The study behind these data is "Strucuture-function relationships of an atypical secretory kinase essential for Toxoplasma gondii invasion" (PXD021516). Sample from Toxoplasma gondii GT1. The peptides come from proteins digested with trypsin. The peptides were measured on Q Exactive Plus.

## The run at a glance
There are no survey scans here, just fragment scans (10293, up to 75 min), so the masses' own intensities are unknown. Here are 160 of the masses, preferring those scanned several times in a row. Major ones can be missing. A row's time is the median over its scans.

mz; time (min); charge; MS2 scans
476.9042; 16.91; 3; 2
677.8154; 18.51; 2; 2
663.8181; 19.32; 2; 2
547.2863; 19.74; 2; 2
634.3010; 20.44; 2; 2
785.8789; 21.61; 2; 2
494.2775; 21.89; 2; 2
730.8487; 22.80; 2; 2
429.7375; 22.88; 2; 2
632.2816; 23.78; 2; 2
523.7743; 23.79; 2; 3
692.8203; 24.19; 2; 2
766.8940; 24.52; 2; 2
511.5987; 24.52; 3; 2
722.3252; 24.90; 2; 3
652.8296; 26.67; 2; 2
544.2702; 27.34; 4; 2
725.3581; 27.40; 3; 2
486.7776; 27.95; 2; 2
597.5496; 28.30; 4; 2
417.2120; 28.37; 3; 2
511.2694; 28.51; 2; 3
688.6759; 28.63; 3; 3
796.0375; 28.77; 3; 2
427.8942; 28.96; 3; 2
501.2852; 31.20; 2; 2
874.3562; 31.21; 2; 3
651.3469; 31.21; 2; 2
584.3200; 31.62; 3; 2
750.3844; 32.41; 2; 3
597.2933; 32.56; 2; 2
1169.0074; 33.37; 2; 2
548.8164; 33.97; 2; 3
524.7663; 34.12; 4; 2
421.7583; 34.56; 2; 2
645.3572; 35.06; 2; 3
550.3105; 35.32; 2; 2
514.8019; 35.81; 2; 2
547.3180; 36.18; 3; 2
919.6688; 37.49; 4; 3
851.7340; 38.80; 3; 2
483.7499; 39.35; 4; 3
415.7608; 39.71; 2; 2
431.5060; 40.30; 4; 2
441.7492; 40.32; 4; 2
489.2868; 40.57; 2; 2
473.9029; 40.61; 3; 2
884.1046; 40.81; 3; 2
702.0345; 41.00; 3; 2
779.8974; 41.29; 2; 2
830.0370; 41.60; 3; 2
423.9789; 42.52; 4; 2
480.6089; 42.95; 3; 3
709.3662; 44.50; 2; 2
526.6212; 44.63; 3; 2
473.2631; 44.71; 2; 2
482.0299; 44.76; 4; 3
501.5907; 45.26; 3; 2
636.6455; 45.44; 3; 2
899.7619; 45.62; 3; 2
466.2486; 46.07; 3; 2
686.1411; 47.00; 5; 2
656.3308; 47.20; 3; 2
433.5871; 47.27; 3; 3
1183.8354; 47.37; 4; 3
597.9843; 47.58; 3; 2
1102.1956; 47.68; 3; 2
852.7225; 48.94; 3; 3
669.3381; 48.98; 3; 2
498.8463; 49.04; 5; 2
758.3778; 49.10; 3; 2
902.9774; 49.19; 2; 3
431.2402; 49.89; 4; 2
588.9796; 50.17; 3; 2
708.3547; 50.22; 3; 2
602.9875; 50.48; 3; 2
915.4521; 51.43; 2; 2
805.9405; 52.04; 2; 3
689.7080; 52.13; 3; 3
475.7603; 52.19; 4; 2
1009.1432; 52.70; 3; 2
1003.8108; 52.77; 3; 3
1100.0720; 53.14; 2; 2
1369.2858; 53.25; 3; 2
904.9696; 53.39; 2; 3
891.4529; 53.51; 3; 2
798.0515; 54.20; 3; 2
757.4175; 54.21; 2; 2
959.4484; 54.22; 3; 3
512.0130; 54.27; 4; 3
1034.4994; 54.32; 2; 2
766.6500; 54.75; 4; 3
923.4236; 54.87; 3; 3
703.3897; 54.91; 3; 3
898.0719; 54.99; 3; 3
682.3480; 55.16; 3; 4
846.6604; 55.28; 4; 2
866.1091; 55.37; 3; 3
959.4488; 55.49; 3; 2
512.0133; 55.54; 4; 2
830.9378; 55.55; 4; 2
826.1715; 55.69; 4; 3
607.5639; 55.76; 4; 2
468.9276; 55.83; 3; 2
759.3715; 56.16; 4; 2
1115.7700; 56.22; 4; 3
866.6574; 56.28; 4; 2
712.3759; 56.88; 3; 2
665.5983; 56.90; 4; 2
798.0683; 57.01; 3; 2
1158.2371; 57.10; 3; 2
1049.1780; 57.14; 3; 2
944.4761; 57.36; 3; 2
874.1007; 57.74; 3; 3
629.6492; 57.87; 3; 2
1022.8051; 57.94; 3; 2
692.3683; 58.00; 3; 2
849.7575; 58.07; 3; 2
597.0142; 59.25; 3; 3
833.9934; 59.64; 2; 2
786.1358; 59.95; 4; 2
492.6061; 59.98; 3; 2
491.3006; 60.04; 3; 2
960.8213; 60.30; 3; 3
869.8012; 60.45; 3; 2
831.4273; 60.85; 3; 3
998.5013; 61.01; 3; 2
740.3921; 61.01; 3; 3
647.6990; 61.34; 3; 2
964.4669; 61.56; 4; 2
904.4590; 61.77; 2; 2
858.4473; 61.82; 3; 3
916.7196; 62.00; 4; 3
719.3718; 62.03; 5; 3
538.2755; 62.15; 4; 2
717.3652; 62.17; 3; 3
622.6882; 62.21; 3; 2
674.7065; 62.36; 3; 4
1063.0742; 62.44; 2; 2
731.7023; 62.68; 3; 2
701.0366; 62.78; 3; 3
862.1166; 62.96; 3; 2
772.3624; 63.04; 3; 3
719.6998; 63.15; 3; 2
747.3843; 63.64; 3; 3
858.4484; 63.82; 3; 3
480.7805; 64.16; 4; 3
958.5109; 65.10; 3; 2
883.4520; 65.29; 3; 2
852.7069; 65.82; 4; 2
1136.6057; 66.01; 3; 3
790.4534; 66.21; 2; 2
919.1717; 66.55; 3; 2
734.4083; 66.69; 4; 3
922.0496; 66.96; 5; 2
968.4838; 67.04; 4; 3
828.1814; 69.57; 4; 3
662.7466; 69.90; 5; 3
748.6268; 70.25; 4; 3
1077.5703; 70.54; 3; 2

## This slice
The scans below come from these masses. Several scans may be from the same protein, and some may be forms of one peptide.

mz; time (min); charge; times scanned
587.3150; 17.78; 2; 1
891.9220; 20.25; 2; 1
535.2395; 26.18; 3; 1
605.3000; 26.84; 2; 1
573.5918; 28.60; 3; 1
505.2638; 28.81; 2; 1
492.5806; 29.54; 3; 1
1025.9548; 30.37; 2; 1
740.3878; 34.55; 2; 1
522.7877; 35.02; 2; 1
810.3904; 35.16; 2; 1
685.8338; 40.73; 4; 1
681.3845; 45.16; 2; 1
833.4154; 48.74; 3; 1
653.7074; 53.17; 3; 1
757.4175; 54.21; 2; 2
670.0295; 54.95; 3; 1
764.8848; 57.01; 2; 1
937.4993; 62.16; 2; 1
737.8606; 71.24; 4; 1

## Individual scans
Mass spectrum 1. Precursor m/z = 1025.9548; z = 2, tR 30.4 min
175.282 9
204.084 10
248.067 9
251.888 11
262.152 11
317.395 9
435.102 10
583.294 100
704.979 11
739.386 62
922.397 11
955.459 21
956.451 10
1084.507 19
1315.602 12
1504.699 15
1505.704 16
Proposed peptides: {"SEDGSAGSYLETDGVPSHSR": "probable"}
Source protein: Glucose-6-phosphate 1-dehydrogenase (TGGT1_294200, A0A125YWK6)
Fragment ions:
175.282 9 = ?
204.084 10 = ?
248.067 9 = ?
251.888 11 = ?
262.152 11 = y2
317.395 9 = ?
435.102 10 = ?
583.294 100 = y5
704.979 11 = ?
739.386 62 = y7
922.397 11 = ?
955.459 21 = y9
956.451 10 = ?
1084.507 19 = y10
1315.602 12 = ?
1504.699 15 = y14
1505.704 16 = y14 13C

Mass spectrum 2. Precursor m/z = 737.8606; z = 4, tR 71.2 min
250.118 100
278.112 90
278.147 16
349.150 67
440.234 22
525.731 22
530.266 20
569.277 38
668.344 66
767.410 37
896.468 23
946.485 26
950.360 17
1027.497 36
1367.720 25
Proposed peptides: {"NYAPDLDEDGAVHLAVGALMEVVEAGHR": "probable"}
Source protein: Proteasome subunit alpha type (TGGT1_258150, A0A125YZI1)
Fragment ions:
250.118 100 = a2
278.112 90 = b2
278.147 16 = ?
349.150 67 = b3
440.234 22 = y4
525.731 22 = ?
530.266 20 = ?
569.277 38 = y5
668.344 66 = y6
767.410 37 = y7
896.468 23 = ?
946.485 26 = ?
950.360 17 = ?
1027.497 36 = y9
1367.720 25 = y13

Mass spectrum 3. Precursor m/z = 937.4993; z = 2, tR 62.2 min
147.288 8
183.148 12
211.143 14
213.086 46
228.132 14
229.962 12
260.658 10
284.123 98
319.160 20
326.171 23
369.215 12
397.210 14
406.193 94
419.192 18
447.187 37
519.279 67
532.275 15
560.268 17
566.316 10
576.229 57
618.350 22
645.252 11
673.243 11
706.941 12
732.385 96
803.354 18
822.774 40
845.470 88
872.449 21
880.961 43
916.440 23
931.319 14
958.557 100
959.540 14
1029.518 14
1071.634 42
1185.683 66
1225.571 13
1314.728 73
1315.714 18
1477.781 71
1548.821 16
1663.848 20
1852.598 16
Proposed peptides: {"IPDAYENLLLNVLSGDK": "confident"}
Source protein: Glucose-6-phosphate 1-dehydrogenase (TGGT1_294200, A0A125YWK6)
Fragment ions:
147.288 8 = ?
183.148 12 = a2
211.143 14 = b2
213.086 46 = PD internal
228.132 14 = NL internal
229.962 12 = ?
260.658 10 = ?
284.123 98 = PDA internal
319.160 20 = y3
326.171 23 = b3
369.215 12 = a4
397.210 14 = b4
406.193 94 = y4
419.192 18 = ?
447.187 37 = PDAY internal
519.279 67 = y5
532.275 15 = a5
560.268 17 = b5
566.316 10 = ?
576.229 57 = PDAYE internal
618.350 22 = y6
645.252 11 = ?
673.243 11 = ?
706.941 12 = ?
732.385 96 = y7
803.354 18 = b7
822.774 40 = ?
845.470 88 = y8
872.449 21 = y16-NH3(2+)
880.961 43 = y16(2+)
916.440 23 = b8
931.319 14 = ?
958.557 100 = y9
959.540 14 = ?
1029.518 14 = b9
1071.634 42 = y10
1185.683 66 = y11
1225.571 13 = ?
1314.728 73 = y12
1315.714 18 = ?
1477.781 71 = y13
1548.821 16 = y14
1663.848 20 = y15
1852.598 16 = ?

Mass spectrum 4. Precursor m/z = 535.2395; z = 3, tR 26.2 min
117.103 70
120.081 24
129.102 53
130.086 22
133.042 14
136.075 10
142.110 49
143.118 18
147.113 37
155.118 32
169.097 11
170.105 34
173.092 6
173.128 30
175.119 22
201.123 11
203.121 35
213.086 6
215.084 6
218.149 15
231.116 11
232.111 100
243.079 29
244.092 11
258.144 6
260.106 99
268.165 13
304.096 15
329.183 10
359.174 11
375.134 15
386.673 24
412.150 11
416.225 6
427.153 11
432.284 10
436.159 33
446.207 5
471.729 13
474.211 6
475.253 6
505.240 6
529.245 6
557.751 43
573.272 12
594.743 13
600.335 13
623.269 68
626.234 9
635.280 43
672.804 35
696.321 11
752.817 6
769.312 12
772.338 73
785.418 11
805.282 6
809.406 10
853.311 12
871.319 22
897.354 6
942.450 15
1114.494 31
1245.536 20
Proposed peptides: {"VC[Carbamidomethyl]VMGDAVHC[Carbamidomethyl]EQAK": "confident"}
Source protein: Ribosomal protein (TGGT1_215470, A0A125YJN6)
Fragment ions:
117.103 70 = ?
120.081 24 = ?
129.102 53 = y1-H2O
130.086 22 = y1-NH3
133.042 14 = imm C(cam)
136.075 10 = ?
142.110 49 = ?
143.118 18 = ?
147.113 37 = y1
155.118 32 = ?
169.097 11 = ?
170.105 34 = ?
173.092 6 = ?
173.128 30 = ?
175.119 22 = ?
201.123 11 = y2-NH3
203.121 35 = VM-CO internal
213.086 6 = ?
215.084 6 = ?
218.149 15 = y2
231.116 11 = VM internal
232.111 100 = a2
243.079 29 = ?
244.092 11 = GDA internal
258.144 6 = ?
260.106 99 = b2
268.165 13 = ?
304.096 15 = MGD internal
329.183 10 = y3-NH3
359.174 11 = b3
375.134 15 = MGDA internal
386.673 24 = y6(2+)
412.150 11 = ?
416.225 6 = ?
427.153 11 = ?
432.284 10 = ?
436.159 33 = ?
446.207 5 = ?
471.729 13 = y8(2+)
474.211 6 = ?
475.253 6 = y4
505.240 6 = ?
529.245 6 = y9(2+)
557.751 43 = y10(2+)
573.272 12 = ?
594.743 13 = ?
600.335 13 = ?
623.269 68 = y11(2+)
626.234 9 = ?
635.280 43 = y5
672.804 35 = y12(2+)
696.321 11 = ?
752.817 6 = y13(2+)
769.312 12 = ?
772.338 73 = y6
785.418 11 = ?
805.282 6 = ?
809.406 10 = ?
853.311 12 = ?
871.319 22 = ?
897.354 6 = ?
942.450 15 = y8
1114.494 31 = y10
1245.536 20 = y11

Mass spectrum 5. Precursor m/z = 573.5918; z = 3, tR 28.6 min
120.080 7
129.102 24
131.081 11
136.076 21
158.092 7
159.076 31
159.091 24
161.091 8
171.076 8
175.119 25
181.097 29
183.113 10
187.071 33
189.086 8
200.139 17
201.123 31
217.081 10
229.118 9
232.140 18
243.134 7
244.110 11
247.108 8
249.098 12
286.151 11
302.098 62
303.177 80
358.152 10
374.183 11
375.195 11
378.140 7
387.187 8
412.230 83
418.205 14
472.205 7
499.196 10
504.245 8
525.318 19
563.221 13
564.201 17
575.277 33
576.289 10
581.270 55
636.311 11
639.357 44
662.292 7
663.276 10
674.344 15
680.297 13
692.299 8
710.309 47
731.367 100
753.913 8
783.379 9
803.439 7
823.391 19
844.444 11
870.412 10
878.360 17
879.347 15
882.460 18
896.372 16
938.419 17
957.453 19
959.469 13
Proposed peptides: {"QHEGEVTDLEYDQR": "confident"}
Source protein: Transmembrane protein (TGGT1_200360, A0A125YRJ9)
Fragment ions:
120.080 7 = ?
129.102 24 = ?
131.081 11 = ?
136.076 21 = imm Y
158.092 7 = y1-NH3
159.076 31 = ?
159.091 24 = ?
161.091 8 = ?
171.076 8 = ?
175.119 25 = y1
181.097 29 = ?
183.113 10 = ?
187.071 33 = ?
189.086 8 = ?
200.139 17 = ?
201.123 31 = ?
217.081 10 = ?
229.118 9 = ?
232.140 18 = ?
243.134 7 = ?
244.110 11 = ?
247.108 8 = ?
249.098 12 = b2-NH3
286.151 11 = y2-NH3
302.098 62 = ?
303.177 80 = y2
358.152 10 = ?
374.183 11 = ?
375.195 11 = ?
378.140 7 = b3-NH3
387.187 8 = GEVT internal
412.230 83 = ?
418.205 14 = y3
472.205 7 = ?
499.196 10 = ?
504.245 8 = ?
525.318 19 = ?
563.221 13 = b5-H2O
564.201 17 = b5-NH3
575.277 33 = ?
576.289 10 = ?
581.270 55 = y4
636.311 11 = ?
639.357 44 = ?
662.292 7 = b6-H2O
663.276 10 = b6-NH3
674.344 15 = ?
680.297 13 = b6
692.299 8 = y5-H2O
710.309 47 = y5
731.367 100 = ?
753.913 8 = ?
783.379 9 = ?
803.439 7 = ?
823.391 19 = y6
844.444 11 = ?
870.412 10 = ?
878.360 17 = b8-H2O
879.347 15 = b8-NH3
882.460 18 = ?
896.372 16 = b8
938.419 17 = y7
957.453 19 = ?
959.469 13 = ?

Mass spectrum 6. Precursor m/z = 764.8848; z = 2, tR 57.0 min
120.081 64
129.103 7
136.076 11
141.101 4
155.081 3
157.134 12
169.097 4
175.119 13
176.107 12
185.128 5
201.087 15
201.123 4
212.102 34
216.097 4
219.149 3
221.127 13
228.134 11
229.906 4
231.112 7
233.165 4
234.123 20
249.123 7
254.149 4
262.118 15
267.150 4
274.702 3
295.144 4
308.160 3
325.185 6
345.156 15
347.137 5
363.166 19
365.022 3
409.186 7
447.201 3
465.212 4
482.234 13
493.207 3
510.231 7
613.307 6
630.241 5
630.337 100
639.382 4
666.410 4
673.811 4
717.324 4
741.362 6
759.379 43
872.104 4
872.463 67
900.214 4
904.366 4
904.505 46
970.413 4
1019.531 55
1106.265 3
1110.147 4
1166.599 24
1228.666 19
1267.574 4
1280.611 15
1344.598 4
Proposed peptides: {"FTNFFLEPLMNR": "confident"}
Source protein: Glucose-6-phosphate 1-dehydrogenase (TGGT1_294200, A0A125YWK6)
Fragment ions:
120.081 64 = imm F
129.103 7 = ?
136.076 11 = ?
141.101 4 = ?
155.081 3 = ?
157.134 12 = ?
169.097 4 = ?
175.119 13 = y1
176.107 12 = ?
185.128 5 = ?
201.087 15 = ?
201.123 4 = ?
212.102 34 = ?
216.097 4 = TN internal
219.149 3 = ?
221.127 13 = a2
228.134 11 = ?
229.906 4 = ?
231.112 7 = b2-H2O
233.165 4 = ?
234.123 20 = NF-CO internal
249.123 7 = b2
254.149 4 = ?
262.118 15 = NF internal
267.150 4 = FF-CO internal
274.702 3 = ?
295.144 4 = FF internal
308.160 3 = ?
325.185 6 = ?
345.156 15 = b3-H2O
347.137 5 = ?
363.166 19 = b3
365.022 3 = ?
409.186 7 = NFF internal
447.201 3 = ?
465.212 4 = ?
482.234 13 = ?
493.207 3 = b4-NH3
510.231 7 = b4
613.307 6 = y5-NH3
630.241 5 = ?
630.337 100 = y5
639.382 4 = ?
666.410 4 = ?
673.811 4 = ?
717.324 4 = ?
741.362 6 = y6-H2O
759.379 43 = y6
872.104 4 = ?
872.463 67 = y7
900.214 4 = ?
904.366 4 = ?
904.505 46 = ?
970.413 4 = ?
1019.531 55 = y8
1106.265 3 = ?
1110.147 4 = ?
1166.599 24 = y9
1228.666 19 = ?
1267.574 4 = ?
1280.611 15 = ?
1344.598 4 = ?

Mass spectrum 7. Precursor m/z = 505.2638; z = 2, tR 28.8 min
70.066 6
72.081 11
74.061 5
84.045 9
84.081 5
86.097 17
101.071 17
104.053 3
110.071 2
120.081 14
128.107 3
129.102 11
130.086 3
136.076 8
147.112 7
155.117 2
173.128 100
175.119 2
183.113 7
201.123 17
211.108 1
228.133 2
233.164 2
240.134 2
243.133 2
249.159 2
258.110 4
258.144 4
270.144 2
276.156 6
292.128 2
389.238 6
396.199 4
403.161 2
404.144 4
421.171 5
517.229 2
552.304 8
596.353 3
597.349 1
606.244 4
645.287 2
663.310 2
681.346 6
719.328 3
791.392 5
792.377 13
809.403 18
Proposed peptides: {"TVQEYLEK": "confident"}
Source protein: Proteasome subunit alpha type (TGGT1_258150, A0A125YZI1)
Fragment ions:
70.066 6 = ?
72.081 11 = imm V
74.061 5 = a1
84.045 9 = imm E-H2O
84.081 5 = imm K-NH3
86.097 17 = imm L/I
101.071 17 = imm Q
104.053 3 = ?
110.071 2 = ?
120.081 14 = ?
128.107 3 = ?
129.102 11 = y1-H2O
130.086 3 = y1-NH3
136.076 8 = imm Y
147.112 7 = y1
155.117 2 = ?
173.128 100 = a2
175.119 2 = ?
183.113 7 = b2-H2O
201.123 17 = b2
211.108 1 = ?
228.133 2 = VQ internal
233.164 2 = ?
240.134 2 = ?
243.133 2 = LE internal
249.159 2 = ?
258.110 4 = QE internal
258.144 4 = y2-H2O
270.144 2 = ?
276.156 6 = y2
292.128 2 = ?
389.238 6 = y3
396.199 4 = y6-H2O(2+)
403.161 2 = QEY-H2O internal
404.144 4 = ?
421.171 5 = QEY internal
517.229 2 = ?
552.304 8 = y4
596.353 3 = ?
597.349 1 = ?
606.244 4 = ?
645.287 2 = ?
663.310 2 = ?
681.346 6 = y5
719.328 3 = ?
791.392 5 = y6-H2O
792.377 13 = y6-NH3
809.403 18 = y6

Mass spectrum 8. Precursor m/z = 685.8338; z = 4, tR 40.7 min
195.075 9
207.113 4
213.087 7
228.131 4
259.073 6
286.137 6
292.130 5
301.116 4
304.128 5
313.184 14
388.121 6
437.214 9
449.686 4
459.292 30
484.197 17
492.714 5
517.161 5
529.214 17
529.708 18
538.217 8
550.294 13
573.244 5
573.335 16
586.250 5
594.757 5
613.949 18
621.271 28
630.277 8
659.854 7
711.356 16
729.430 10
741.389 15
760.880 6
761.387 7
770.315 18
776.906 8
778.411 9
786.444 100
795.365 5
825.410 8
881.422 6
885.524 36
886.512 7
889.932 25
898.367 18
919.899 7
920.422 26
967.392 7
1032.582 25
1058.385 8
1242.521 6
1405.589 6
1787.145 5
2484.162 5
Proposed peptides: {"QGSFHTEQC[Carbamidomethyl]LAYGTQFVGGVNPSKK": "probable"}
Source protein: Succinate--CoA ligase [ADP-forming] subunit alpha, mitochondrial (TGGT1_290600, A0A125YS59)
Fragment ions:
195.075 9 = ?
207.113 4 = ?
213.087 7 = ?
228.131 4 = ?
259.073 6 = ?
286.137 6 = ?
292.130 5 = GSF internal
301.116 4 = ?
304.128 5 = ?
313.184 14 = PSK internal
388.121 6 = ?
437.214 9 = ?
449.686 4 = b8-NH3(2+)
459.292 30 = y4
484.197 17 = ?
492.714 5 = ?
517.161 5 = ?
529.214 17 = b9-H2O(2+)
529.708 18 = b9-NH3(2+)
538.217 8 = b9(2+)
550.294 13 = ?
573.244 5 = ?
573.335 16 = y5
586.250 5 = b10-NH3(2+)
594.757 5 = b10(2+)
613.949 18 = ?
621.271 28 = b11-H2O(2+)
630.277 8 = b11(2+)
659.854 7 = y13(2+)
711.356 16 = ?
729.430 10 = y7
741.389 15 = y14(2+)
760.880 6 = ?
761.387 7 = ?
770.315 18 = b7-NH3
776.906 8 = y15(2+)
778.411 9 = ?
786.444 100 = y8
795.365 5 = ?
825.410 8 = ?
881.422 6 = ?
885.524 36 = ?
886.512 7 = ?
889.932 25 = ?
898.367 18 = b8-NH3
919.899 7 = b16-NH3(2+)
920.422 26 = ?
967.392 7 = ?
1032.582 25 = y10
1058.385 8 = ?
1242.521 6 = b11-NH3
1405.589 6 = b12-NH3
1787.145 5 = ?
2484.162 5 = ?

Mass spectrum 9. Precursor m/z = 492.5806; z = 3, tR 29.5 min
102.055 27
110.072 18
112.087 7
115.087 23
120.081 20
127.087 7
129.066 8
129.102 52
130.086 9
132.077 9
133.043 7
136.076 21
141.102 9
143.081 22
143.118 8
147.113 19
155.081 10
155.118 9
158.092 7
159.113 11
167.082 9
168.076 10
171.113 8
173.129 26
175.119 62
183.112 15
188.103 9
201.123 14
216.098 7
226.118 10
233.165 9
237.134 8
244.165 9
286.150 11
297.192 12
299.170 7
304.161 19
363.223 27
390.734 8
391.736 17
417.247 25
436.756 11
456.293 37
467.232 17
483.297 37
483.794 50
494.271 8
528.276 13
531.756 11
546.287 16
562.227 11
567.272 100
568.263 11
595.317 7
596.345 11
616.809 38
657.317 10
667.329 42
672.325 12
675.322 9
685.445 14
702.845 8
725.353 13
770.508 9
Proposed peptides: {"AATVAEC[Carbamidomethyl]AEELRR": "confident"}
Source protein: Uncharacterized protein (TGGT1_286650, S7UP61)
Fragment ions:
102.055 27 = imm E
110.072 18 = ?
112.087 7 = imm R-NH3
115.087 23 = a2
120.081 20 = ?
127.087 7 = ?
129.066 8 = ?
129.102 52 = ?
130.086 9 = ?
132.077 9 = ?
133.043 7 = imm C(cam)
136.076 21 = ?
141.102 9 = ?
143.081 22 = b2
143.118 8 = ?
147.113 19 = ?
155.081 10 = ?
155.118 9 = ?
158.092 7 = y1-NH3
159.113 11 = ?
167.082 9 = ?
168.076 10 = ?
171.113 8 = ?
173.129 26 = ?
175.119 62 = y1
183.112 15 = ?
188.103 9 = ?
201.123 14 = ?
216.098 7 = ?
226.118 10 = b3-H2O
233.165 9 = ?
237.134 8 = ?
244.165 9 = ?
286.150 11 = ?
297.192 12 = ?
299.170 7 = ?
304.161 19 = ?
363.223 27 = ?
390.734 8 = ?
391.736 17 = ?
417.247 25 = ?
436.756 11 = ?
456.293 37 = ?
467.232 17 = y7(2+)
483.297 37 = ?
483.794 50 = ?
494.271 8 = ?
528.276 13 = EELR internal
531.756 11 = y8(2+)
546.287 16 = ?
562.227 11 = ?
567.272 100 = y9(2+)
568.263 11 = ?
595.317 7 = ?
596.345 11 = ?
616.809 38 = y10(2+)
657.317 10 = ?
667.329 42 = y11(2+)
672.325 12 = ?
675.322 9 = ?
685.445 14 = ?
702.845 8 = y12(2+)
725.353 13 = ?
770.508 9 = ?

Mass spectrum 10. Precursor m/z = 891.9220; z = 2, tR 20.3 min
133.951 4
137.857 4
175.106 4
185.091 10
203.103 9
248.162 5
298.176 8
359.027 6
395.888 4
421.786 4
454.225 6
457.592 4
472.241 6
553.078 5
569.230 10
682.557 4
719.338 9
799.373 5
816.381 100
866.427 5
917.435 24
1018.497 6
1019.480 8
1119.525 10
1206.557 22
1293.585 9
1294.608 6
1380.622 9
Proposed peptides: {"TTLSSSSTTTPGGNQDTK": "confident"}
Source protein: Uncharacterized protein (TGGT1_286650, S7UP61)
Fragment ions:
133.951 4 = ?
137.857 4 = ?
175.106 4 = a2
185.091 10 = b2-H2O
203.103 9 = b2
248.162 5 = y2
298.176 8 = b3-H2O
359.027 6 = ?
395.888 4 = ?
421.786 4 = ?
454.225 6 = ?
457.592 4 = ?
472.241 6 = b5-H2O
553.078 5 = ?
569.230 10 = PGGNQD internal
682.557 4 = ?
719.338 9 = y7
799.373 5 = y8-NH3
816.381 100 = y8
866.427 5 = b9
917.435 24 = y9
1018.497 6 = y10
1019.480 8 = ?
1119.525 10 = y11
1206.557 22 = y12
1293.585 9 = y13
1294.608 6 = ?
1380.622 9 = y14

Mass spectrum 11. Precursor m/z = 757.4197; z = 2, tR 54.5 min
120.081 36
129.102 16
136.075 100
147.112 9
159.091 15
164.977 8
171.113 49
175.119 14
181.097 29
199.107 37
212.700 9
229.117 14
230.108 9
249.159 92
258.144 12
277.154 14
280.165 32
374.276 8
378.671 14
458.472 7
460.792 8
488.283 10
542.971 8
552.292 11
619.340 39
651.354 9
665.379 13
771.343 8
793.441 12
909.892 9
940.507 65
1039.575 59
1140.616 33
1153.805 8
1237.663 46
Proposed peptides: {"IYPTVFQLYLEK": "confident"}
Source protein: Glucose-6-phosphate 1-dehydrogenase (TGGT1_294200, A0A125YWK6)
Fragment ions:
120.081 36 = imm F
129.102 16 = y1-H2O
136.075 100 = imm Y
147.112 9 = y1
159.091 15 = ?
164.977 8 = ?
171.113 49 = PT-CO internal
175.119 14 = ?
181.097 29 = PT-H2O internal
199.107 37 = PT internal
212.700 9 = ?
229.117 14 = ?
230.108 9 = ?
249.159 92 = a2
258.144 12 = y2-H2O
277.154 14 = b2
280.165 32 = ?
374.276 8 = ?
378.671 14 = ?
458.472 7 = ?
460.792 8 = ?
488.283 10 = VFQL internal
542.971 8 = ?
552.292 11 = y4
619.340 39 = y10(2+)
651.354 9 = ?
665.379 13 = y5
771.343 8 = ?
793.441 12 = y6
909.892 9 = ?
940.507 65 = y7
1039.575 59 = y8
1140.616 33 = y9
1153.805 8 = ?
1237.663 46 = y10

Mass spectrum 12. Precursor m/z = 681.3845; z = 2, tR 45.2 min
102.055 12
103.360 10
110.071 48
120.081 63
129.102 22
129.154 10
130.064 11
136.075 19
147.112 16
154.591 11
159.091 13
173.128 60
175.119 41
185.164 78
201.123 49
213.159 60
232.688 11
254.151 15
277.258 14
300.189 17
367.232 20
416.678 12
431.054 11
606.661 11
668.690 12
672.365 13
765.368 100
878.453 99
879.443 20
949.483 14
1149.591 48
Proposed peptides: {"VLATVLGC[Carbamidomethyl]PYLR": "probable"}
Source protein: Actin-like protein ALP4 (TGGT1_221410, S7W089)
Fragment ions:
102.055 12 = ?
103.360 10 = ?
110.071 48 = ?
120.081 63 = ?
129.102 22 = ?
129.154 10 = ?
130.064 11 = ?
136.075 19 = imm Y
147.112 16 = ?
154.591 11 = ?
159.091 13 = ?
173.128 60 = TV-CO internal
175.119 41 = y1
185.164 78 = a2
201.123 49 = TV internal
213.159 60 = b2
232.688 11 = ?
254.151 15 = ?
277.258 14 = ?
300.189 17 = ?
367.232 20 = b4-H2O
416.678 12 = ?
431.054 11 = ?
606.661 11 = ?
668.690 12 = ?
672.365 13 = ?
765.368 100 = y6
878.453 99 = y7
879.443 20 = ?
949.483 14 = ?
1149.591 48 = ?

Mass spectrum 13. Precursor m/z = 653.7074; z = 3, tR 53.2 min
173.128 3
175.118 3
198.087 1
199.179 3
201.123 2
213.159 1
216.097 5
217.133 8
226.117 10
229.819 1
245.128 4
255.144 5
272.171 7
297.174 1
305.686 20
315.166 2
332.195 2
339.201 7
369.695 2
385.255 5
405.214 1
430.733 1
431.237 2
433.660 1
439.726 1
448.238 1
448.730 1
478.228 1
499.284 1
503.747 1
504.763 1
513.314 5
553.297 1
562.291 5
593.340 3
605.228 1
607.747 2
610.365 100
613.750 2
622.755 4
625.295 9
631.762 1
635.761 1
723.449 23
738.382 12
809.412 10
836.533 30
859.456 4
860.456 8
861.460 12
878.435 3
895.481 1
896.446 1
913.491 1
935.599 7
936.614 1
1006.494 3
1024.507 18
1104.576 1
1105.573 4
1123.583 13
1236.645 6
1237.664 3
Proposed peptides: {"KYDAFLASQVLIPQIPR": "confident"}
Source protein: Ribosomal protein (TGGT1_215470, A0A125YJN6)
Fragment ions:
173.128 3 = ?
175.118 3 = y1
198.087 1 = SQ-H2O internal
199.179 3 = ?
201.123 2 = ?
213.159 1 = VL internal
216.097 5 = SQ internal
217.133 8 = ?
226.117 10 = PQ internal
229.819 1 = ?
245.128 4 = ?
255.144 5 = y2-NH3
272.171 7 = y2
297.174 1 = y5-NH3(2+)
305.686 20 = y5(2+)
315.166 2 = SQV internal
332.195 2 = AFL internal
339.201 7 = IPQ internal
369.695 2 = b6(2+)
385.255 5 = y3
405.214 1 = b7(2+)
430.733 1 = ?
431.237 2 = ?
433.660 1 = ?
439.726 1 = b8-H2O(2+)
448.238 1 = ?
448.730 1 = b8(2+)
478.228 1 = b4
499.284 1 = ?
503.747 1 = b9-H2O(2+)
504.763 1 = ?
513.314 5 = y4
553.297 1 = ?
562.291 5 = b10(2+)
593.340 3 = y5-NH3
605.228 1 = ?
607.747 2 = ?
610.365 100 = y5
613.750 2 = ?
622.755 4 = ?
625.295 9 = b5
631.762 1 = ?
635.761 1 = ?
723.449 23 = y6
738.382 12 = b6
809.412 10 = b7
836.533 30 = y7
859.456 4 = ?
860.456 8 = ?
861.460 12 = ?
878.435 3 = b8-H2O
895.481 1 = ?
896.446 1 = b8
913.491 1 = ?
935.599 7 = y8
936.614 1 = ?
1006.494 3 = b9-H2O
1024.507 18 = b9
1104.576 1 = ?
1105.573 4 = b10-H2O
1123.583 13 = b10
1236.645 6 = ?
1237.664 3 = ?

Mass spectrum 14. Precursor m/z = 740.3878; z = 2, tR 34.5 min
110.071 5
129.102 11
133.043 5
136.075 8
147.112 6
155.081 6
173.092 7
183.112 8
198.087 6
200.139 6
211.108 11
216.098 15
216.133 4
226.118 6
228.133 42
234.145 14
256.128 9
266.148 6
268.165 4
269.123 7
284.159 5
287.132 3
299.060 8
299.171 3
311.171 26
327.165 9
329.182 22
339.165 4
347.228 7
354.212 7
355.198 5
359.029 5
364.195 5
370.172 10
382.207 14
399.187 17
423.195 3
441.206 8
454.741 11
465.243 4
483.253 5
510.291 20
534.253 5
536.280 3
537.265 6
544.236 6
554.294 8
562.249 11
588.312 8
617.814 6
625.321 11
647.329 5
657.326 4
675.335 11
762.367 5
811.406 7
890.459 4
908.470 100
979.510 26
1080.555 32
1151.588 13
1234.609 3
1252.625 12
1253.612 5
Proposed peptides: {"LNTATAPSVDYISK": "confident"}
Source protein: Proteasome subunit alpha type (TGGT1_258150, A0A125YZI1)
Fragment ions:
110.071 5 = ?
129.102 11 = y1-H2O
133.043 5 = ?
136.075 8 = imm Y
147.112 6 = y1
155.081 6 = TA-H2O internal
173.092 7 = TA internal
183.112 8 = ?
198.087 6 = NT-H2O internal
200.139 6 = a2
211.108 11 = b2-NH3
216.098 15 = NT internal
216.133 4 = y2-H2O
226.118 6 = ?
228.133 42 = b2
234.145 14 = y2
256.128 9 = APS internal
266.148 6 = PSV-H2O internal
268.165 4 = ?
269.123 7 = NTA-H2O internal
284.159 5 = PSV internal
287.132 3 = NTA internal
299.060 8 = ?
299.171 3 = ?
311.171 26 = b3-H2O
327.165 9 = ?
329.182 22 = b3
339.165 4 = ?
347.228 7 = y3
354.212 7 = ?
355.198 5 = APSV internal
359.029 5 = ?
364.195 5 = ?
370.172 10 = ?
382.207 14 = b4-H2O
399.187 17 = PSVD internal
423.195 3 = ?
441.206 8 = ?
454.741 11 = y8(2+)
465.243 4 = ?
483.253 5 = b5-H2O
510.291 20 = y4
534.253 5 = ?
536.280 3 = ?
537.265 6 = ?
544.236 6 = ?
554.294 8 = b6-H2O
562.249 11 = PSVDY internal
588.312 8 = ?
617.814 6 = y12-H2O(2+)
625.321 11 = y5
647.329 5 = ?
657.326 4 = ?
675.335 11 = y13-NH3(2+)
762.367 5 = ?
811.406 7 = ?
890.459 4 = y8-H2O
908.470 100 = y8
979.510 26 = y9
1080.555 32 = y10
1151.588 13 = y11
1234.609 3 = ?
1252.625 12 = ?
1253.612 5 = ?

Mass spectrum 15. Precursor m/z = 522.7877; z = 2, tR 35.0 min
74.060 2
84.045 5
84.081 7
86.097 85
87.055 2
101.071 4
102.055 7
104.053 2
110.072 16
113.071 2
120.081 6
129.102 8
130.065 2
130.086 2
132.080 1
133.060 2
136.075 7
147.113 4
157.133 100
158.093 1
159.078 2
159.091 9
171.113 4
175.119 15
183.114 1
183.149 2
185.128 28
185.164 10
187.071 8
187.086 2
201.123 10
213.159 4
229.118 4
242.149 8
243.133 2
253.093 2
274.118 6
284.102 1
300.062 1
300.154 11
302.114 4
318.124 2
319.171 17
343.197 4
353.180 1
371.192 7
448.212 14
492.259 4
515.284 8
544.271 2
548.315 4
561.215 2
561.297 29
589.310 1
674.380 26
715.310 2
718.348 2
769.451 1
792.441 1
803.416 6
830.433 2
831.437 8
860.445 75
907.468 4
Proposed peptides: {"AIGEILEGSR": "confident"}
Source protein: Ribosomal protein (TGGT1_215470, A0A125YJN6)
Fragment ions:
74.060 2 = ?
84.045 5 = imm E-H2O
84.081 7 = ?
86.097 85 = imm L/I
87.055 2 = ?
101.071 4 = ?
102.055 7 = imm E
104.053 2 = ?
110.072 16 = ?
113.071 2 = ?
120.081 6 = ?
129.102 8 = ?
130.065 2 = ?
130.086 2 = ?
132.080 1 = ?
133.060 2 = ?
136.075 7 = ?
147.113 4 = ?
157.133 100 = a2
158.093 1 = y1-NH3
159.078 2 = GE-CO internal
159.091 9 = ?
171.113 4 = IG internal
175.119 15 = y1
183.114 1 = ?
183.149 2 = ?
185.128 28 = b2
185.164 10 = ?
187.071 8 = GE internal
187.086 2 = ?
201.123 10 = ?
213.159 4 = ?
229.118 4 = ?
242.149 8 = b3
243.133 2 = EI internal
253.093 2 = ?
274.118 6 = ?
284.102 1 = ?
300.062 1 = ?
300.154 11 = IGE internal
302.114 4 = ?
318.124 2 = ?
319.171 17 = y3
343.197 4 = a4
353.180 1 = b4-H2O
371.192 7 = b4
448.212 14 = y4
492.259 4 = ?
515.284 8 = ?
544.271 2 = y5-NH3
548.315 4 = ?
561.215 2 = ?
561.297 29 = y5
589.310 1 = ?
674.380 26 = y6
715.310 2 = ?
718.348 2 = ?
769.451 1 = ?
792.441 1 = ?
803.416 6 = y7
830.433 2 = ?
831.437 8 = ?
860.445 75 = y8
907.468 4 = ?

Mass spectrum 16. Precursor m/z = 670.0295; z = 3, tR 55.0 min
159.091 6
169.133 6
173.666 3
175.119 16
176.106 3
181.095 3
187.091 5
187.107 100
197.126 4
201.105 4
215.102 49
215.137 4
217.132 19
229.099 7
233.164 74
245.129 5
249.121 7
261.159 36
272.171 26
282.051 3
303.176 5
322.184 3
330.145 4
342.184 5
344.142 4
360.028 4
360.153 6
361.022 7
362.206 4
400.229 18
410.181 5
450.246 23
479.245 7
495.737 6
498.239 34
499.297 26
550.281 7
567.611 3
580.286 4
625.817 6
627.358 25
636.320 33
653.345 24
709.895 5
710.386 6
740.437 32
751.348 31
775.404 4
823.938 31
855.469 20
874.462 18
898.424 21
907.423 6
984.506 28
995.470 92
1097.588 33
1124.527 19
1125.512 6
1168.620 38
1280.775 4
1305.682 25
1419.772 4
Proposed peptides: {"IFTPMLHALEDLQVQPR": "confident"}
Source protein: Glucose-6-phosphate 1-dehydrogenase (TGGT1_294200, A0A125YWK6)
Fragment ions:
159.091 6 = ?
169.133 6 = ?
173.666 3 = ?
175.119 16 = y1
176.106 3 = ?
181.095 3 = ?
187.091 5 = ?
187.107 100 = ?
197.126 4 = ?
201.105 4 = PM-CO internal
215.102 49 = ?
215.137 4 = ?
217.132 19 = ?
229.099 7 = PM internal
233.164 74 = a2
245.129 5 = ML internal
249.121 7 = FT internal
261.159 36 = b2
272.171 26 = y2
282.051 3 = ?
303.176 5 = ?
322.184 3 = LHA internal
330.145 4 = TPM internal
342.184 5 = PML internal
344.142 4 = ?
360.028 4 = ?
360.153 6 = ?
361.022 7 = ?
362.206 4 = b3
400.229 18 = y3
410.181 5 = ?
450.246 23 = ?
479.245 7 = PMLH internal
495.737 6 = ?
498.239 34 = ?
499.297 26 = y4
550.281 7 = PMLHA internal
567.611 3 = ?
580.286 4 = ?
625.817 6 = b11-H2O(2+)
627.358 25 = y5
636.320 33 = ?
653.345 24 = y11(2+)
709.895 5 = y12(2+)
710.386 6 = ?
740.437 32 = y6
751.348 31 = ?
775.404 4 = y13(2+)
823.938 31 = y14(2+)
855.469 20 = y7
874.462 18 = y15(2+)
898.424 21 = ?
907.423 6 = ?
984.506 28 = y8
995.470 92 = ?
1097.588 33 = y9
1124.527 19 = ?
1125.512 6 = ?
1168.620 38 = y10
1280.775 4 = ?
1305.682 25 = y11
1419.772 4 = ?

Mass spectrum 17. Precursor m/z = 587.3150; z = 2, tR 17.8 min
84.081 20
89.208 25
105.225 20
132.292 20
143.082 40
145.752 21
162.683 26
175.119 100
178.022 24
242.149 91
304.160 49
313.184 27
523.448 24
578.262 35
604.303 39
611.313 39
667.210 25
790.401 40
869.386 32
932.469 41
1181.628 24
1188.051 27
Proposed peptides: {"AAVAASVNGTQGK": "probable"}
Source protein: Glucose-6-phosphate 1-dehydrogenase (TGGT1_294200, A0A125YWK6)
Fragment ions:
84.081 20 = imm K-NH3
89.208 25 = ?
105.225 20 = ?
132.292 20 = ?
143.082 40 = b2
145.752 21 = ?
162.683 26 = ?
175.119 100 = ?
178.022 24 = ?
242.149 91 = b3
304.160 49 = ?
313.184 27 = b4
523.448 24 = ?
578.262 35 = ?
604.303 39 = y6
611.313 39 = ?
667.210 25 = ?
790.401 40 = y8
869.386 32 = ?
932.469 41 = y10
1181.628 24 = ?
1188.051 27 = ?

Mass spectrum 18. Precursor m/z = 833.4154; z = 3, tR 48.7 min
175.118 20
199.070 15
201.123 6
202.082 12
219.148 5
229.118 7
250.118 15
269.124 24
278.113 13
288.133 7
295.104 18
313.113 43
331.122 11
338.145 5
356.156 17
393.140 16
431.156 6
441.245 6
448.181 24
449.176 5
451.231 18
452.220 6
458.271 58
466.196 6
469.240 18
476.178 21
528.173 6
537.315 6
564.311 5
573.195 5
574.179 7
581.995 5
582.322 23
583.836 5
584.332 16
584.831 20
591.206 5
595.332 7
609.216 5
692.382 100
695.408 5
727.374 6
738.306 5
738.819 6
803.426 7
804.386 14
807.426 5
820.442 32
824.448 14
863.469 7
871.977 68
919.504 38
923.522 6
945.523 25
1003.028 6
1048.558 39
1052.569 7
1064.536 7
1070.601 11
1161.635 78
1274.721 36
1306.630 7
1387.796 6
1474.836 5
Proposed peptides: {"ESNYDFPGNSLILEVQPHPSVR": "confident"}
Source protein: Glucose-6-phosphate 1-dehydrogenase (TGGT1_294200, A0A125YWK6)
Fragment ions:
175.118 20 = y1
199.070 15 = b2-H2O
201.123 6 = SL internal
202.082 12 = SN internal
219.148 5 = ?
229.118 7 = EV internal
250.118 15 = NY-CO internal
269.124 24 = PGN internal
278.113 13 = NY internal
288.133 7 = ?
295.104 18 = ?
313.113 43 = b3-H2O
331.122 11 = b3
338.145 5 = ?
356.156 17 = PGNS internal
393.140 16 = NYD internal
431.156 6 = ?
441.245 6 = y4-NH3
448.181 24 = ?
449.176 5 = ?
451.231 18 = ?
452.220 6 = ?
458.271 58 = y4
466.196 6 = ?
469.240 18 = PGNSL internal
476.178 21 = b4-H2O
528.173 6 = ?
537.315 6 = ?
564.311 5 = ?
573.195 5 = ?
574.179 7 = ?
581.995 5 = ?
582.322 23 = PGNSLI internal
583.836 5 = ?
584.332 16 = ?
584.831 20 = ?
591.206 5 = b5-H2O
595.332 7 = y5
609.216 5 = b5
692.382 100 = y6
695.408 5 = ?
727.374 6 = ?
738.306 5 = ?
738.819 6 = ?
803.426 7 = y7-NH3
804.386 14 = ?
807.426 5 = ?
820.442 32 = y7
824.448 14 = ?
863.469 7 = y16-NH3(2+)
871.977 68 = y16(2+)
919.504 38 = y8
923.522 6 = ?
945.523 25 = y17(2+)
1003.028 6 = y18(2+)
1048.558 39 = y9
1052.569 7 = ?
1064.536 7 = ?
1070.601 11 = ?
1161.635 78 = y10
1274.721 36 = y11
1306.630 7 = ?
1387.796 6 = y12
1474.836 5 = y13

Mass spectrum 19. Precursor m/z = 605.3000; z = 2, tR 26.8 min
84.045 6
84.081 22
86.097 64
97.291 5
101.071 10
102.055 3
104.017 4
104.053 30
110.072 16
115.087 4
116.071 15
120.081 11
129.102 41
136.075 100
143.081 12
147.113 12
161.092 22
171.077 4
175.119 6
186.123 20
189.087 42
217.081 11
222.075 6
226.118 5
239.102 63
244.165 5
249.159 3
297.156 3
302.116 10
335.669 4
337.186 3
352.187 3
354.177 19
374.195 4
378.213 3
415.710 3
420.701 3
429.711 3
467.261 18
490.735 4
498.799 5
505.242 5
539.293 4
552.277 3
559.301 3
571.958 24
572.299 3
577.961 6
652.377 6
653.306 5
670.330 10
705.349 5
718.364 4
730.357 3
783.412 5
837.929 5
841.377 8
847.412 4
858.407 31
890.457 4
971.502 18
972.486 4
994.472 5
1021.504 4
Proposed peptides: {"STMGKPQQIYG": "confident"}
Source protein: Ribosomal protein (TGGT1_215470, A0A125YJN6)
Fragment ions:
84.045 6 = imm Q-NH3
84.081 22 = imm K-NH3
86.097 64 = imm L/I
97.291 5 = ?
101.071 10 = imm Q
102.055 3 = ?
104.017 4 = ?
104.053 30 = imm M
110.072 16 = ?
115.087 4 = ?
116.071 15 = ?
120.081 11 = ?
129.102 41 = ?
136.075 100 = imm Y
143.081 12 = ?
147.113 12 = ?
161.092 22 = a2
171.077 4 = b2-H2O
175.119 6 = ?
186.123 20 = GK internal
189.087 42 = b2
217.081 11 = ?
222.075 6 = ?
226.118 5 = PQ internal
239.102 63 = y2
244.165 5 = ?
249.159 3 = ?
297.156 3 = ?
302.116 10 = b3-H2O
335.669 4 = ?
337.186 3 = ?
352.187 3 = y3
354.177 19 = PQQ internal
374.195 4 = ?
378.213 3 = ?
415.710 3 = ?
420.701 3 = b8-H2O(2+)
429.711 3 = b8(2+)
467.261 18 = PQQI internal
490.735 4 = ?
498.799 5 = ?
505.242 5 = b5
539.293 4 = ?
552.277 3 = ?
559.301 3 = ?
571.958 24 = ?
572.299 3 = ?
577.961 6 = ?
652.377 6 = ?
653.306 5 = ?
670.330 10 = ?
705.349 5 = y6
718.364 4 = ?
730.357 3 = b7
783.412 5 = ?
837.929 5 = ?
841.377 8 = b8-NH3
847.412 4 = ?
858.407 31 = b8
890.457 4 = y8
971.502 18 = b9
972.486 4 = ?
994.472 5 = ?
1021.504 4 = y9

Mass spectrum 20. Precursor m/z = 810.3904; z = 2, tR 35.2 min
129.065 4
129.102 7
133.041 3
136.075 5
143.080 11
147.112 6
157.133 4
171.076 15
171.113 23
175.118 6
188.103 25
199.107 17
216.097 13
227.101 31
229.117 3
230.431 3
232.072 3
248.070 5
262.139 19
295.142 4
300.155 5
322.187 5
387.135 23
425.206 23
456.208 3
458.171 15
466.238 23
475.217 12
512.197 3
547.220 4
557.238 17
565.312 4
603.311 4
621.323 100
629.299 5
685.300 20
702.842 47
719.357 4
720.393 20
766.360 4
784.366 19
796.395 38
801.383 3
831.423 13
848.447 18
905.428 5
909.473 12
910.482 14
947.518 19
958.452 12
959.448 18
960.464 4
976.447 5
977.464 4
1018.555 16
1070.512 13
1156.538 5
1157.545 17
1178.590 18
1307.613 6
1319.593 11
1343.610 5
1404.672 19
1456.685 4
Proposed peptides: {"NTPEC[Carbamidomethyl]AVQVPVYDK": "confident"}
Source protein: Glycerate kinase (TGGT1_244150, S7UEM6)
Fragment ions:
129.065 4 = ?
129.102 7 = y1-H2O
133.041 3 = imm C(cam)
136.075 5 = imm Y
143.080 11 = ?
147.112 6 = y1
157.133 4 = ?
171.076 15 = ?
171.113 23 = AV internal
175.118 6 = ?
188.103 25 = a2
199.107 17 = TP internal
216.097 13 = b2
227.101 31 = PE internal
229.117 3 = ?
230.431 3 = ?
232.072 3 = C[Carbamidomethyl]A internal
248.070 5 = ?
262.139 19 = y2
295.142 4 = b3-H2O
300.155 5 = ?
322.187 5 = ?
387.135 23 = PEC[Carbamidomethyl] internal
425.206 23 = y3
456.208 3 = ?
458.171 15 = PEC[Carbamidomethyl]A internal
466.238 23 = ?
475.217 12 = PVYD internal
512.197 3 = ?
547.220 4 = ?
557.238 17 = PEC[Carbamidomethyl]AV internal
565.312 4 = ?
603.311 4 = y5-H2O
621.323 100 = y5
629.299 5 = ?
685.300 20 = ?
702.842 47 = y12(2+)
719.357 4 = ?
720.393 20 = y6
766.360 4 = ?
784.366 19 = ?
796.395 38 = ?
801.383 3 = parent-H2O(2+)
831.423 13 = y7-NH3
848.447 18 = y7
905.428 5 = ?
909.473 12 = ?
910.482 14 = ?
947.518 19 = y8
958.452 12 = ?
959.448 18 = ?
960.464 4 = ?
976.447 5 = ?
977.464 4 = ?
1018.555 16 = y9
1070.512 13 = ?
1156.538 5 = ?
1157.545 17 = ?
1178.590 18 = y10
1307.613 6 = y11
1319.593 11 = ?
1343.610 5 = ?
1404.672 19 = y12
1456.685 4 = ?

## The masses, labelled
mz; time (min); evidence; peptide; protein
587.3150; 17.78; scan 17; AAVAASVNGTQGK; Glucose-6-phosphate 1-dehydrogenase (A0A125YWK6)
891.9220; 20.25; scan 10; TTLSSSSTTTPGGNQDTK; Uncharacterized protein (S7UP61)
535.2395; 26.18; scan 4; VC[Carbamidomethyl]VMGDAVHC[Carbamidomethyl]EQAK; Ribosomal protein (A0A125YJN6)
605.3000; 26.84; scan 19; STMGKPQQIYG; Ribosomal protein (A0A125YJN6)
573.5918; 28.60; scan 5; QHEGEVTDLEYDQR; Transmembrane protein (A0A125YRJ9)
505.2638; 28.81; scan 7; TVQEYLEK; Proteasome subunit alpha type (A0A125YZI1)
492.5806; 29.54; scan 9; AATVAEC[Carbamidomethyl]AEELRR; Uncharacterized protein (S7UP61)
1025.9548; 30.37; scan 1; SEDGSAGSYLETDGVPSHSR; Glucose-6-phosphate 1-dehydrogenase (A0A125YWK6)
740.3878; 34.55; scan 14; LNTATAPSVDYISK; Proteasome subunit alpha type (A0A125YZI1)
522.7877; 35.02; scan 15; AIGEILEGSR; Ribosomal protein (A0A125YJN6)
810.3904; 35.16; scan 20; NTPEC[Carbamidomethyl]AVQVPVYDK; Glycerate kinase (S7UEM6)
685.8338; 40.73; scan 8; QGSFHTEQC[Carbamidomethyl]LAYGTQFVGGVNPSKK; Succinate--CoA ligase [ADP-forming] subunit alpha, mitochondrial (A0A125YS59)
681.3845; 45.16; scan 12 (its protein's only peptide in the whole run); VLATVLGC[Carbamidomethyl]PYLR; Actin-like protein ALP4 (S7W089) (rests on one peptide)
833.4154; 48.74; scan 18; ESNYDFPGNSLILEVQPHPSVR; Glucose-6-phosphate 1-dehydrogenase (A0A125YWK6)
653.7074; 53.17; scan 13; KYDAFLASQVLIPQIPR; Ribosomal protein (A0A125YJN6)
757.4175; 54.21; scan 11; IYPTVFQLYLEK; Glucose-6-phosphate 1-dehydrogenase (A0A125YWK6)
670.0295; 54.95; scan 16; IFTPMLHALEDLQVQPR; Glucose-6-phosphate 1-dehydrogenase (A0A125YWK6)
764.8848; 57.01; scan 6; FTNFFLEPLMNR; Glucose-6-phosphate 1-dehydrogenase (A0A125YWK6)
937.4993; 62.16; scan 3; IPDAYENLLLNVLSGDK; Glucose-6-phosphate 1-dehydrogenase (A0A125YWK6)
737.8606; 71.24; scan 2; NYAPDLDEDGAVHLAVGALMEVVEAGHR; Proteasome subunit alpha type (A0A125YZI1)

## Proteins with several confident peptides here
- Scans 1, 3, 6, 11, 16, 17 and 18: 7 peptides of Glucose-6-phosphate 1-dehydrogenase (TGGT1_294200, A0A125YWK6). These scans cover residues 72-83, 251-262, 346-365, 413-434, 464-480, 495-511 and 529-541 of its 560 residues.
- Scans 2, 7 and 14: 3 peptides of Proteasome subunit alpha type (TGGT1_258150, A0A125YZI1). These scans cover residues 96-109 and 167-202 of its 245 residues.
- Scans 4, 13, 15 and 19: 4 peptides of Ribosomal protein (TGGT1_215470, A0A125YJN6). These scans cover residues 12-21, 64-77, 105-121 and 207-217 of its 217 residues.
- Scans 9 and 10: 2 peptides of Uncharacterized protein (TGGT1_286650, S7UP61). These scans cover residues 122-134 and 166-183 of its 185 residues.